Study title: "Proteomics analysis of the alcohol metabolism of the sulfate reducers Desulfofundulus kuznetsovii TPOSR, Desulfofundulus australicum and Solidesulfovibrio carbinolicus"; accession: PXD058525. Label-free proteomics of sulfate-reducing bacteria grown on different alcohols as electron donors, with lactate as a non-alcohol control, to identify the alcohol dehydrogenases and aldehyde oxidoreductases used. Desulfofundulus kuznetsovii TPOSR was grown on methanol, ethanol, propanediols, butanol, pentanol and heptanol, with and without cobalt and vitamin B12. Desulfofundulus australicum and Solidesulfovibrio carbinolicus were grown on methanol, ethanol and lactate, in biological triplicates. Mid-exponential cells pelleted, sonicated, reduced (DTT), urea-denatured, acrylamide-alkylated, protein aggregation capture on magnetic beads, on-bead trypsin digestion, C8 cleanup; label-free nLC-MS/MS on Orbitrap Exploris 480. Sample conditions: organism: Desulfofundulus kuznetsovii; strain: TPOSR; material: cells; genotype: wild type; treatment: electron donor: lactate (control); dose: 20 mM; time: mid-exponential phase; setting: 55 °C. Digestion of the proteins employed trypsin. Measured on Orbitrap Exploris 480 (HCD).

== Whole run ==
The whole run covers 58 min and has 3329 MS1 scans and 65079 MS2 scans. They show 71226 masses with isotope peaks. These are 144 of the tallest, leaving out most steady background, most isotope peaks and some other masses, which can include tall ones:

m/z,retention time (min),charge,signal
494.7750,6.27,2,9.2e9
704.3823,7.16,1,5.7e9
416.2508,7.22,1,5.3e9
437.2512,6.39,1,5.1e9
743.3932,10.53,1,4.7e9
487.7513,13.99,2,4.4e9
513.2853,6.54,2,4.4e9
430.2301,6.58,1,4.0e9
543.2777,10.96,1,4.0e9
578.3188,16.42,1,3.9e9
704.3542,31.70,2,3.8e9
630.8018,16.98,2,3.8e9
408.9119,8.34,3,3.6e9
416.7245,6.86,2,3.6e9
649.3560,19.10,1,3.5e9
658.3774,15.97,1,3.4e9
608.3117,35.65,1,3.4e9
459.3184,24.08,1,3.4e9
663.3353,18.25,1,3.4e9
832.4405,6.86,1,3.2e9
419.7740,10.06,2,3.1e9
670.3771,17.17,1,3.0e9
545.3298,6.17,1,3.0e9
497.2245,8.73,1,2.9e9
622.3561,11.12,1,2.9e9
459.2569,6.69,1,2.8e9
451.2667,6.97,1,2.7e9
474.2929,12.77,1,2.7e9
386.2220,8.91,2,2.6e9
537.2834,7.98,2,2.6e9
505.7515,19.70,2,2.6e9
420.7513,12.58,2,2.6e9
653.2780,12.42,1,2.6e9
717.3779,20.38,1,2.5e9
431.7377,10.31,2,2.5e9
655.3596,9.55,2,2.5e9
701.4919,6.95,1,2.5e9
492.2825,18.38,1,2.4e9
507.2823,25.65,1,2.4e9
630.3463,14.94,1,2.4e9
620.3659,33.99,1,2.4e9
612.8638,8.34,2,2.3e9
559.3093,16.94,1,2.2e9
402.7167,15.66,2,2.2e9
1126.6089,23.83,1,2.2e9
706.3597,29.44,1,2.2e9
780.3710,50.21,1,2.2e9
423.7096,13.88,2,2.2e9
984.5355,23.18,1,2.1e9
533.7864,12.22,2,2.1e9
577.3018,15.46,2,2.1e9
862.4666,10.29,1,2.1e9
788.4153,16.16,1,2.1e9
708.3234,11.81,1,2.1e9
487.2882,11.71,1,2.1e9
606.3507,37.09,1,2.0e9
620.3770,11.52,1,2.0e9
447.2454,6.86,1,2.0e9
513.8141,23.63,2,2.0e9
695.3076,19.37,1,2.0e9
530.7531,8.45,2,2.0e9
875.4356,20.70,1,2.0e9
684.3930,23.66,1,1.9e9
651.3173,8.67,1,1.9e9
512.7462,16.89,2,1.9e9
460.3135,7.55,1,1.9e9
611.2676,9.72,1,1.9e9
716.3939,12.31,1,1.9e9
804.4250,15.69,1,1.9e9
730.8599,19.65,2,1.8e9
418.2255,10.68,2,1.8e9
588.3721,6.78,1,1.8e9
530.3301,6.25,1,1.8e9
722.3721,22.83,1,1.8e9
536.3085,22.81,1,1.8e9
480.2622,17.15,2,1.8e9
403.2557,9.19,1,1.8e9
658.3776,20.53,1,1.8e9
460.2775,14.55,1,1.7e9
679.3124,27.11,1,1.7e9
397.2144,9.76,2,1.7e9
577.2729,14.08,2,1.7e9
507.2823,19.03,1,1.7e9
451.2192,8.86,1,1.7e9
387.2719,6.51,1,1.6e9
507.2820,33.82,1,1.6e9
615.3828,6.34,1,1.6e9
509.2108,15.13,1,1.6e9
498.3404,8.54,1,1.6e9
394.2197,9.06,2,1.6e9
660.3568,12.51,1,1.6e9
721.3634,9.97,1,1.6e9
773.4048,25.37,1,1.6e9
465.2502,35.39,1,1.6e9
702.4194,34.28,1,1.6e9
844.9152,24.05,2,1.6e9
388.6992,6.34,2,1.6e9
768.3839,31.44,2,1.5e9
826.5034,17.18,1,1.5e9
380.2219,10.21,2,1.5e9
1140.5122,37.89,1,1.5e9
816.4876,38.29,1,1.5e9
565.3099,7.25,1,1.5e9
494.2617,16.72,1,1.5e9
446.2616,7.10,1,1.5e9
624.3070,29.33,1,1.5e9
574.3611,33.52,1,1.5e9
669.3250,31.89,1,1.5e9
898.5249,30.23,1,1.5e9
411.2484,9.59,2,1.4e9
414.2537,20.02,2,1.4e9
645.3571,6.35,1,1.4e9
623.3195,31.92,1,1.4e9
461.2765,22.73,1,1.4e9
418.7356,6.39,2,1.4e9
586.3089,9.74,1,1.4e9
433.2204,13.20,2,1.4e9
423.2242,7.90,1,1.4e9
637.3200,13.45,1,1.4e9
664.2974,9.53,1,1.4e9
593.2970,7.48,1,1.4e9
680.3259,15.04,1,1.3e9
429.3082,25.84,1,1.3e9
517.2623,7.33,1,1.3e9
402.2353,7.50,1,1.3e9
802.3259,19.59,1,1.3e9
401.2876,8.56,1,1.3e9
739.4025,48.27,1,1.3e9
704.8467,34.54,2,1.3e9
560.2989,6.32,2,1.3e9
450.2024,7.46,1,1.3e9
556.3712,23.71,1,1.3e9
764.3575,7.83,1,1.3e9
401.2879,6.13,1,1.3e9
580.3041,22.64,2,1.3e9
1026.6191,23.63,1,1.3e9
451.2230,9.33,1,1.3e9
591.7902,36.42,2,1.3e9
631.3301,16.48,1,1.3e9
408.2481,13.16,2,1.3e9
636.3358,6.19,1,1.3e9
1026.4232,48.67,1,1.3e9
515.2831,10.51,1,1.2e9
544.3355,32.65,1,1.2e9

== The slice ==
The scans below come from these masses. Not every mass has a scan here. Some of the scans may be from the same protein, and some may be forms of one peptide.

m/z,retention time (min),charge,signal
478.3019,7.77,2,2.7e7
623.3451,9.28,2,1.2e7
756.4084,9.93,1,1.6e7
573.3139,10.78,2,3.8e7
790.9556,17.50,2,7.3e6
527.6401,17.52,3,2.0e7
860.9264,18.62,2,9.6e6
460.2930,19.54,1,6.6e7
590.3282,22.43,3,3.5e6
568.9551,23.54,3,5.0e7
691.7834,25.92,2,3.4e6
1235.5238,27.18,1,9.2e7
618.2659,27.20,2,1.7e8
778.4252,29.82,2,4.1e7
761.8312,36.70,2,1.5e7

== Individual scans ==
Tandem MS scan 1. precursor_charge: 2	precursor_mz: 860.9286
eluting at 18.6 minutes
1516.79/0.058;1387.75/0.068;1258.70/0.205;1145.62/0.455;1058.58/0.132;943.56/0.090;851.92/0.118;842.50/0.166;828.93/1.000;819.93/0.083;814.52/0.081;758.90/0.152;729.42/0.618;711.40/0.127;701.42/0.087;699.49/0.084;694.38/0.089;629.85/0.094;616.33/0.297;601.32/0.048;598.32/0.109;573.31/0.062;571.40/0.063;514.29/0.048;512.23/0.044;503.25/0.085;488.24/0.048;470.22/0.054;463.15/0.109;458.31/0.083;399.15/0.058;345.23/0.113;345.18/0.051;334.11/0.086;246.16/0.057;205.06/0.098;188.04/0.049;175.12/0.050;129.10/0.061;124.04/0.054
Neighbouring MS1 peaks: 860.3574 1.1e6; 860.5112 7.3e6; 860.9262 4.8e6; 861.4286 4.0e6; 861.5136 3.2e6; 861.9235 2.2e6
Best hit: GM[+15.9949]EELSDEDKLIVAR
Reliability: confident
Protein: ATP synthase subunit beta (atpD, A0A1M6HP77, Desulfofundulus thermosubterraneus)
Fragment annotation: 175.12 [y1]; 205.06 [b2]; 246.16 [y2]; 334.11 [b3]; 345.23 [y3]; 399.15 [b4-CH4SO]; 458.31 [y4]; 463.15 [b4]; 512.23 [b5-CH4SO]; 571.40 [y5]; 573.31 [y10^2]; 629.85 [y11^2]; 694.38 [y12^2]; 699.49 [y6]; 758.90 [y13^2]; 814.52 [y7]; 828.93 [prec-CH4SO^2]; 851.92 [prec-H2O^2]; 943.56 [y8]; 1058.58 [y9]; 1145.62 [y10]; 1258.70 [y11]; 1387.75 [y12]; 1516.79 [y13]

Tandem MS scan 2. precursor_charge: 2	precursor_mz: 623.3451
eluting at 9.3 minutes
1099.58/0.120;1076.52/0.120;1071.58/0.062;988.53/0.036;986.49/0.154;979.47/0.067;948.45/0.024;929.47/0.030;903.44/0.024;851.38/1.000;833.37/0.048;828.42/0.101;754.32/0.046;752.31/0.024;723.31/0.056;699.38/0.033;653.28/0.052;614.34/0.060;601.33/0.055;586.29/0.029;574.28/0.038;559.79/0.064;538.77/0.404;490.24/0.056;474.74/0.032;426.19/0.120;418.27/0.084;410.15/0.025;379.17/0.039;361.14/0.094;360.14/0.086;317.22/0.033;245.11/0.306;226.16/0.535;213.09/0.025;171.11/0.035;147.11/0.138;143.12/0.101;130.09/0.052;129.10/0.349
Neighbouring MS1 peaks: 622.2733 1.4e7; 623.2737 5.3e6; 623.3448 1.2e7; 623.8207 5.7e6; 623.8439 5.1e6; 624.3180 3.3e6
Best hit: TRAEQLETGLK
Reliability: confident
Protein: ATP synthase subunit beta (atpD, A0A1M6HP77, Desulfofundulus thermosubterraneus)
Fragment annotation: 129.10 [y1-H2O]; 130.09 [y1-NH3]; 147.11 [y1]; 317.22 [y3]; 418.27 [y4]; 586.29 [b5]; 614.34 [prec-H2O^2]; 699.38 [b6]; 828.42 [b7]; 929.47 [b8]; 986.49 [b9]; 988.53 [y9]; 1071.58 [a10]; 1099.58 [b10]

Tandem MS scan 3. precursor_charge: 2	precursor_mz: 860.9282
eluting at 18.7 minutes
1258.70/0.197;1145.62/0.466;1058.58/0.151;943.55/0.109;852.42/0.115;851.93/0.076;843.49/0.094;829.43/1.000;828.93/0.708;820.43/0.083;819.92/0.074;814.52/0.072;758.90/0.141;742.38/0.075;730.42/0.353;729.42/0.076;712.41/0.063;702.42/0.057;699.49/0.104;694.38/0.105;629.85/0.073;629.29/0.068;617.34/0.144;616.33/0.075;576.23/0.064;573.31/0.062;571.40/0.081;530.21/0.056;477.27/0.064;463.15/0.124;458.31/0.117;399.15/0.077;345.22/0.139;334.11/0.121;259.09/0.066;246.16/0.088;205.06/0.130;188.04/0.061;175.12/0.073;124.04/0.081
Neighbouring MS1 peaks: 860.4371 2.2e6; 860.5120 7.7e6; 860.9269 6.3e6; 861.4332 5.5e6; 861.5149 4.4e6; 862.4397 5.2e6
Same precursor as scan 1 and at about the same time. The peaks in common include that scan's y8, y9, y10, y10^2, y11, y11^2, y12^2 and y13^2.
Best hit: GM[+15.9949]EELSDEDKLIVAR
Reliability: confident
Protein: ATP synthase subunit beta (atpD, A0A1M6HP77, Desulfofundulus thermosubterraneus)
Fragment annotation: 175.12 [y1]; 205.06 [b2]; 246.16 [y2]; 259.09 [int. EE]; 334.11 [b3]; 345.22 [y3]; 399.15 [b4-CH4SO]; 458.31 [y4]; 463.15 [b4]; 571.40 [y5]; 573.31 [y10^2]; 576.23 [b5]; 629.85 [y11^2]; 694.38 [y12^2]; 699.49 [y6]; 758.90 [y13^2]; 814.52 [y7]; 828.93 [prec-CH4SO^2]; 829.43 [prec-CH4SO^2 M+1]; 851.93 [prec-H2O^2]; 852.42 [prec-NH3^2]; 943.55 [y8]; 1058.58 [y9]; 1145.62 [y10]; 1258.70 [y11]

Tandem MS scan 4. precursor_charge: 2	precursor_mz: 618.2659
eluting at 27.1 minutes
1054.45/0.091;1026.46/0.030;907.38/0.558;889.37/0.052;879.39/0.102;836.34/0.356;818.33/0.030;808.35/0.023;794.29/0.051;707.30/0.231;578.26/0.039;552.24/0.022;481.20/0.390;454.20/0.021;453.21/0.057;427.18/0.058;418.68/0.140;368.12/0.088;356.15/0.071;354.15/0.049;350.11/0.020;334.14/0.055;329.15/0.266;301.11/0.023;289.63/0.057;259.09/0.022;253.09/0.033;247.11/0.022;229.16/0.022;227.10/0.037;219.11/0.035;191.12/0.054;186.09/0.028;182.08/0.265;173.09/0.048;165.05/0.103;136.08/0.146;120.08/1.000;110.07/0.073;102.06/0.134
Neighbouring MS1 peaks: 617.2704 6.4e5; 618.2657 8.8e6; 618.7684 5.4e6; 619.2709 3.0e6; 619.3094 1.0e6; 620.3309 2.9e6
Best hit: HDDLPEEAFY
Reliability: confident
Protein: ATP synthase subunit beta (atpD, A0A1M6HP77, Desulfofundulus thermosubterraneus)
Fragment annotation: 102.06 [Imm-E]; 110.07 [Imm-H]; 120.08 [Imm-F]; 136.08 [Imm-Y]; 182.08 [y1]; 191.12 [int. AF-CO]; 219.11 [int. AF]; 227.10 [int. PE]; 253.09 [b2]; 259.09 [int. EE]; 289.63 [b5^2]; 329.15 [y2]; 350.11 [b3-H2O]; 354.15 [b6^2]; 356.15 [int. PEE]; 368.12 [b3]; 418.68 [b7^2]; 427.18 [int. PEEA]; 453.21 [a4]; 481.20 [b4]; 578.26 [b5]; 707.30 [b6]; 808.35 [a7]; 818.33 [b7-H2O]; 836.34 [b7]; 879.39 [a8]; 889.37 [b8-H2O]; 907.38 [b8]; 1026.46 [a9]; 1054.45 [b9]

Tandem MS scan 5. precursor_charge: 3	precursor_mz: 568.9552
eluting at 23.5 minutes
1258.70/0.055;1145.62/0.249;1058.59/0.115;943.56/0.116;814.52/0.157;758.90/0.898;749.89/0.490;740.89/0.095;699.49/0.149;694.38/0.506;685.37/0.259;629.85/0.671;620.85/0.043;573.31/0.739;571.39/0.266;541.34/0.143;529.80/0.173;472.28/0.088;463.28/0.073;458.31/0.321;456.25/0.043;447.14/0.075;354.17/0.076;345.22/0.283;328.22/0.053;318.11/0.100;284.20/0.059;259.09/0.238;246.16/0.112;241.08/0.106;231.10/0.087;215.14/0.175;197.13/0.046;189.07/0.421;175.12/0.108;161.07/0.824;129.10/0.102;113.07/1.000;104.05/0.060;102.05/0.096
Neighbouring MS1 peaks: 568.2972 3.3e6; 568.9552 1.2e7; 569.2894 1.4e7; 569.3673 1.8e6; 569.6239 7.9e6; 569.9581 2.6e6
Compared with scan 3, the neutral mass is about 16.00 Da lighter. The peaks in common include scan 3's y8, y9, y10, y10^2, y11, y11^2, y12^2 and y13^2. Shifted by that mass: that scan's b2 to 189.07, b3 to 318.11.
Best hit: GMEELSDEDKLIVAR
Reliability: confident
Protein: ATP synthase subunit beta (atpD, A0A1M6HP77, Desulfofundulus thermosubterraneus)
Fragment annotation: 102.05 [Imm-E]; 104.05 [Imm-M]; 161.07 [a2]; 175.12 [y1]; 189.07 [b2]; 231.10 [int. EE-CO]; 241.08 [int. EE-H2O]; 246.16 [y2]; 259.09 [int. EE]; 284.20 [int. IVA]; 318.11 [b3]; 345.22 [y3]; 458.31 [y4]; 463.28 [y8-H2O^2]; 472.28 [y8^2]; 529.80 [y9^2]; 571.39 [y5]; 573.31 [y10^2]; 620.85 [y11-H2O^2]; 629.85 [y11^2]; 685.37 [y12-H2O^2]; 694.38 [y12^2]; 699.49 [y6]; 749.89 [y13-H2O^2]; 758.90 [y13^2]; 814.52 [y7]; 943.56 [y8]; 1058.59 [y9]; 1145.62 [y10]; 1258.70 [y11]

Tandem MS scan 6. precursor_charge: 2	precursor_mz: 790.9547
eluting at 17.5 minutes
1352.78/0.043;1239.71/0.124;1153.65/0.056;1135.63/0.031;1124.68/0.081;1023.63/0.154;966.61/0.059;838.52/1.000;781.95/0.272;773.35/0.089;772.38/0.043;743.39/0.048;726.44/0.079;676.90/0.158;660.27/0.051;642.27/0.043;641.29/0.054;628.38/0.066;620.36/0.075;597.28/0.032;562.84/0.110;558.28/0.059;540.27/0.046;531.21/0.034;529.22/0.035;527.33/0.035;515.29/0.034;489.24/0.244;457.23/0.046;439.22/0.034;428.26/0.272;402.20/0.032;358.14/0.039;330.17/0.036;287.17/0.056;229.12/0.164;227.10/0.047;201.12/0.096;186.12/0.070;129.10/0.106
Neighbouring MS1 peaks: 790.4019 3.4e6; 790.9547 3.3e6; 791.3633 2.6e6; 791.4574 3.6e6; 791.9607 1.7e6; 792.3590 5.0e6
Best hit: EVIDTGKPITVPVGR
Reliability: confident
Protein: ATP synthase subunit beta (atpD, A0A1M6HP77, Desulfofundulus thermosubterraneus)
Fragment annotation: 186.12 [int. GK]; 201.12 [a2]; 229.12 [b2]; 287.17 [int. TGK]; 330.17 [int. IDT]; 402.20 [int. DTGK]; 428.26 [y4]; 439.22 [b4-H2O]; 457.23 [b4]; 527.33 [y5]; 540.27 [b5-H2O]; 558.28 [b5]; 562.84 [y11^2]; 597.28 [b6-H2O]; 620.36 [y12^2]; 628.38 [y6]; 676.90 [y13^2]; 726.44 [y14^2]; 743.39 [b7]; 781.95 [prec-H2O^2]; 838.52 [y8]; 966.61 [y9]; 1023.63 [y10]; 1124.68 [y11]; 1135.63 [b11-H2O]; 1153.65 [b11]; 1239.71 [y12]; 1352.78 [y13]

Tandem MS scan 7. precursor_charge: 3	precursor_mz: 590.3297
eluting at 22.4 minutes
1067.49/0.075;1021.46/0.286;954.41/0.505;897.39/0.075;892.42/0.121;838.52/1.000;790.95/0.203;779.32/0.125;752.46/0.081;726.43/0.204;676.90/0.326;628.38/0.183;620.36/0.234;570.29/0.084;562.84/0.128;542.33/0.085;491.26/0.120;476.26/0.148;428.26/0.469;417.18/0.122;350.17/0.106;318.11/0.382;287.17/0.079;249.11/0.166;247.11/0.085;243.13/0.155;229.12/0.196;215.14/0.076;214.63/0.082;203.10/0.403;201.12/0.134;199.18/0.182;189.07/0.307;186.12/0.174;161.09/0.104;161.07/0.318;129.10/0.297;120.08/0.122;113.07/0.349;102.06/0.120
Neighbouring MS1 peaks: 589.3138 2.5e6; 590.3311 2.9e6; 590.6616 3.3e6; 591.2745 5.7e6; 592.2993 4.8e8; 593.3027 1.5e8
Relative to scan 6, the neutral mass is about 188.07 Da heavier. The peaks in common include that scan's y4, y6, y8, y11^2, y12^2, y13^2 and y14^2. Shifted by that mass: that scan's b2 to 417.18 (b4 here).
Best hit: GMEVIDTGKPITVPVGR
Reliability: confident
Protein: ATP synthase subunit beta (atpD, A0A1M6HP77, Desulfofundulus thermosubterraneus)
Fragment annotation: 102.06 [Imm-E]; 161.07 [a2]; 186.12 [int. GK]; 189.07 [b2]; 201.12 [int. TV]; 214.63 [y4^2]; 215.14 [int. IT]; 229.12 [int. EV]; 287.17 [int. TGK]; 318.11 [b3]; 417.18 [b4]; 428.26 [y4]; 562.84 [y11^2]; 620.36 [y12^2]; 628.38 [y6]; 676.90 [y13^2]; 726.43 [y14^2]; 790.95 [y15^2]; 838.52 [y8]

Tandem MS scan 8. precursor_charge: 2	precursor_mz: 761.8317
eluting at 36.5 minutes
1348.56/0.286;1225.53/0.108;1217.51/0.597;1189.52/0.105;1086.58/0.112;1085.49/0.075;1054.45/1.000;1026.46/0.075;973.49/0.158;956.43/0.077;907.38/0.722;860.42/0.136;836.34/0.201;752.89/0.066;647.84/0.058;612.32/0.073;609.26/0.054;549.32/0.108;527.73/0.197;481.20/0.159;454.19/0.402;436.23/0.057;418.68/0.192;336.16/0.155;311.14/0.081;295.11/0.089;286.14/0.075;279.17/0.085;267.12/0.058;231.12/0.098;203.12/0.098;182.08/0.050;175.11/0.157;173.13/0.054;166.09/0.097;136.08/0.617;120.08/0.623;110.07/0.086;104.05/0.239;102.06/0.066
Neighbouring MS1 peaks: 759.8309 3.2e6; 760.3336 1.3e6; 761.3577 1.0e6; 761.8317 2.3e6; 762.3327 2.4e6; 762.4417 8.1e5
Against scan 4, the neutral mass is about 287.13 Da heavier. Shared peaks include scan 4's b4, b7, b7^2, b8 and b9.
Best hit: HDDLPEEAFYMVG
Reliability: confident
Protein: ATP synthase subunit beta (atpD, A0A1M6HP77, Desulfofundulus thermosubterraneus)
Fragment annotation: 102.06 [Imm-E]; 104.05 [Imm-M]; 110.07 [Imm-H]; 120.08 [Imm-F]; 136.08 [Imm-Y]; 175.11 [y2]; 203.12 [int. MV-CO]; 231.12 [int. MV]; 267.12 [int. YM-CO]; 295.11 [int. YM]; 311.14 [int. FY]; 418.68 [b7^2]; 454.19 [b8^2]; 481.20 [b4]; 527.73 [b9^2]; 609.26 [b10^2]; 836.34 [b7]; 907.38 [b8]; 1026.46 [a9]; 1054.45 [b9]; 1189.52 [a10]; 1217.51 [b10]; 1348.56 [b11]

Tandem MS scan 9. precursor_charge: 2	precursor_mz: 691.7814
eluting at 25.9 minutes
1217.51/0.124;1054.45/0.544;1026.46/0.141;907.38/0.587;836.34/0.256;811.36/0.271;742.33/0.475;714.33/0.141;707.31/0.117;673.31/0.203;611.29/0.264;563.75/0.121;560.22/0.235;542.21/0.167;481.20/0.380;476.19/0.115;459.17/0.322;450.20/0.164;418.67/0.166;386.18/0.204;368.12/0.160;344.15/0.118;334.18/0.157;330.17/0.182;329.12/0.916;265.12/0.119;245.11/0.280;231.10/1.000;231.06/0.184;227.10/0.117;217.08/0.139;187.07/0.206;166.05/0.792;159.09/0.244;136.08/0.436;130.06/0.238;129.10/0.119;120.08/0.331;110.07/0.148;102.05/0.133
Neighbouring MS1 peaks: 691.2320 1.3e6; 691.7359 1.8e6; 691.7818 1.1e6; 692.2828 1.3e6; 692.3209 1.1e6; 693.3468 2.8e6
Compared with scan 8, the neutral mass is about 140.10 Da lighter. Shared peaks include scan 8's b4, b7, b7^2, b8, b9 and b10.
Best hit: HDDLPEEAFYM[+15.9949]
Reliability: confident
Protein: ATP synthase subunit beta (atpD, A0A1M6HP77, Desulfofundulus thermosubterraneus)
Fragment annotation: 102.05 [Imm-E]; 110.07 [Imm-H]; 120.08 [Imm-F]; 136.08 [Imm-Y]; 166.05 [y1]; 227.10 [int. PE]; 231.06 [int. DD]; 265.12 [y2-CH4SO]; 329.12 [y2]; 344.15 [int. DDL]; 368.12 [b3]; 418.67 [b7^2]; 476.19 [y3]; 481.20 [b4]; 707.31 [b6]; 836.34 [b7]; 907.38 [b8]; 1026.46 [a9]; 1054.45 [b9]; 1217.51 [b10]

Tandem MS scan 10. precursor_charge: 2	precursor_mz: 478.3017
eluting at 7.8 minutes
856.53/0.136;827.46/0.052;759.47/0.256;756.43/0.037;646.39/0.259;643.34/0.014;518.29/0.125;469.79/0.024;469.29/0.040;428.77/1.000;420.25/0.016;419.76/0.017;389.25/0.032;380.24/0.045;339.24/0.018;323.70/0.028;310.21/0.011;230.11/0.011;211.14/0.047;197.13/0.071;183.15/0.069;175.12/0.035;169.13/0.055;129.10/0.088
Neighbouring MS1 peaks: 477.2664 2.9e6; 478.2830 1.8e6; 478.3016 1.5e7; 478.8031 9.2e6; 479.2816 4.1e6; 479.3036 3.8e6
Best hit: VPLKETIR
Reliability: confident
Protein: ATP synthase subunit beta (atpD, A0A1M6HP77, Desulfofundulus thermosubterraneus)
Fragment annotation: 169.13 [a2]; 175.12 [y1]; 197.13 [b2]; 211.14 [b4-NH3^2]; 310.21 [b3]; 323.70 [y5^2]; 339.24 [int. PLK]; 380.24 [y6^2]; 389.25 [y3]; 419.76 [y7-H2O^2]; 420.25 [y7-NH3^2]; 428.77 [y7^2]; 469.29 [prec-H2O^2]; 469.79 [prec-NH3^2]; 518.29 [y4]; 646.39 [y5]; 759.47 [y6]; 856.53 [y7]

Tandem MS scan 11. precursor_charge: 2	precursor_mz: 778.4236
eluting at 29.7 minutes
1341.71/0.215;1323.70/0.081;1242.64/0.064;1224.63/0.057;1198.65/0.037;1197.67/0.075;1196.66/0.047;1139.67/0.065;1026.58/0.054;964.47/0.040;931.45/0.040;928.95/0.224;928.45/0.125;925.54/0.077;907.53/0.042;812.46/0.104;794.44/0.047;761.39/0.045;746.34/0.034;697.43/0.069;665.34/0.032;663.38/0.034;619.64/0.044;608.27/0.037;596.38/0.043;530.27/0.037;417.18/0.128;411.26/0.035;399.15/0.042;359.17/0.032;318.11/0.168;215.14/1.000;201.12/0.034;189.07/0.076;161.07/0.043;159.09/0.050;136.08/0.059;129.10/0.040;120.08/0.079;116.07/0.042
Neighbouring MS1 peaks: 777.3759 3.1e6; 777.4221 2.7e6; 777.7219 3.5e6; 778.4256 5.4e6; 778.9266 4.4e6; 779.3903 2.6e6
Relative to scan 7, this peptide measures about 213.13 Da lighter. Recurring here: that scan's b2, b3 and b4.
Best hit: GMEVIDTGKPITVPV
Reliability: probable
Protein: ATP synthase subunit beta (atpD, A0A1M6HP77, Desulfofundulus thermosubterraneus)
Fragment annotation: 161.07 [a2]; 189.07 [b2]; 201.12 [int. TV]; 215.14 [y2]; 318.11 [b3]; 411.26 [int. PITV]; 417.18 [b4]; 530.27 [b5]; 746.34 [b7]; 931.45 [b9]; 1026.58 [y10]; 1139.67 [y11]; 1224.63 [b12-H2O]; 1242.64 [b12]; 1323.70 [b13-H2O]; 1341.71 [b13]

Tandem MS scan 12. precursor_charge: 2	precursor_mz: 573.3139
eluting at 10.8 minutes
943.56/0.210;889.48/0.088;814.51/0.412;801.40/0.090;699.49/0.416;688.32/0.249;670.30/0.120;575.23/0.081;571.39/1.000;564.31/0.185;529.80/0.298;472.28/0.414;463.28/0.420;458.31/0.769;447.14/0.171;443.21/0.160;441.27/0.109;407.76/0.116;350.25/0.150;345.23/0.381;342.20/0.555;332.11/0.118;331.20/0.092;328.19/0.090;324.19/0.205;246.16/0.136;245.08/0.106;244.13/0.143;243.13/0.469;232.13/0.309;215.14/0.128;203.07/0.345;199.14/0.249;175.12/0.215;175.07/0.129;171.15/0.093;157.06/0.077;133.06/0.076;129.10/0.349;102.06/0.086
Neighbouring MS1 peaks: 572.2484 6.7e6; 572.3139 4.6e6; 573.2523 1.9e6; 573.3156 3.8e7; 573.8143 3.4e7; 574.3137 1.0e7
Compared with scan 5, the neutral mass is about 559.23 Da lighter. Shared peaks include scan 5's y3, y4, y5, y6, y7, y8, y8^2 and y9^2.
Best hit: SDEDKLIVAR
Reliability: confident
Protein: ATP synthase subunit beta (atpD, A0A1M6HP77, Desulfofundulus thermosubterraneus)
Fragment annotation: 102.06 [Imm-E]; 175.07 [a2]; 175.12 [y1]; 203.07 [b2]; 244.13 [int. DK]; 245.08 [int. DE]; 246.16 [y2]; 332.11 [b3]; 345.23 [y3]; 350.25 [y6^2]; 407.76 [y7^2]; 447.14 [b4]; 458.31 [y4]; 463.28 [y8-H2O^2]; 472.28 [y8^2]; 529.80 [y9^2]; 564.31 [prec-H2O^2]; 571.39 [y5]; 575.23 [b5]; 670.30 [b6-H2O]; 688.32 [b6]; 699.49 [y6]; 801.40 [b7]; 814.51 [y7]; 943.56 [y8]

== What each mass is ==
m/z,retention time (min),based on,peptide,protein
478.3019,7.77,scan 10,VPLKETIR,atpD
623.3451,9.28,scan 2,TRAEQLETGLK,atpD
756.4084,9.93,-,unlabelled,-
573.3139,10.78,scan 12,SDEDKLIVAR,atpD
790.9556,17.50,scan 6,EVIDTGKPITVPVGR,atpD
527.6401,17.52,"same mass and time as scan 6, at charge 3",EVIDTGKPITVPVGR,atpD
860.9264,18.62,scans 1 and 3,GM[+15.9949]EELSDEDKLIVAR,atpD
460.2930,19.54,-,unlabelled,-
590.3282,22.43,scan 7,GMEVIDTGKPITVPVGR,atpD
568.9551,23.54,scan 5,GMEELSDEDKLIVAR,atpD
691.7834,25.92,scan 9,HDDLPEEAFYM[+15.9949],atpD
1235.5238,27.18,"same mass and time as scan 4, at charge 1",HDDLPEEAFY,atpD
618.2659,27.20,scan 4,HDDLPEEAFY,atpD
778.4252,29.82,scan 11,GMEVIDTGKPITVPV,atpD
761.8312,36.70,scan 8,HDDLPEEAFYMVG,atpD

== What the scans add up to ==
- Scans 1, 2, 3, 4, 5, 6, 7, 8, 9, 10, 11 and 12: 10 peptides of ATP synthase subunit beta (atpD, A0A1M6HP77, Desulfofundulus thermosubterraneus). These scans cover residues 67-83, 123-133, 381-395, 421-428 and 438-450 of its 467 residues.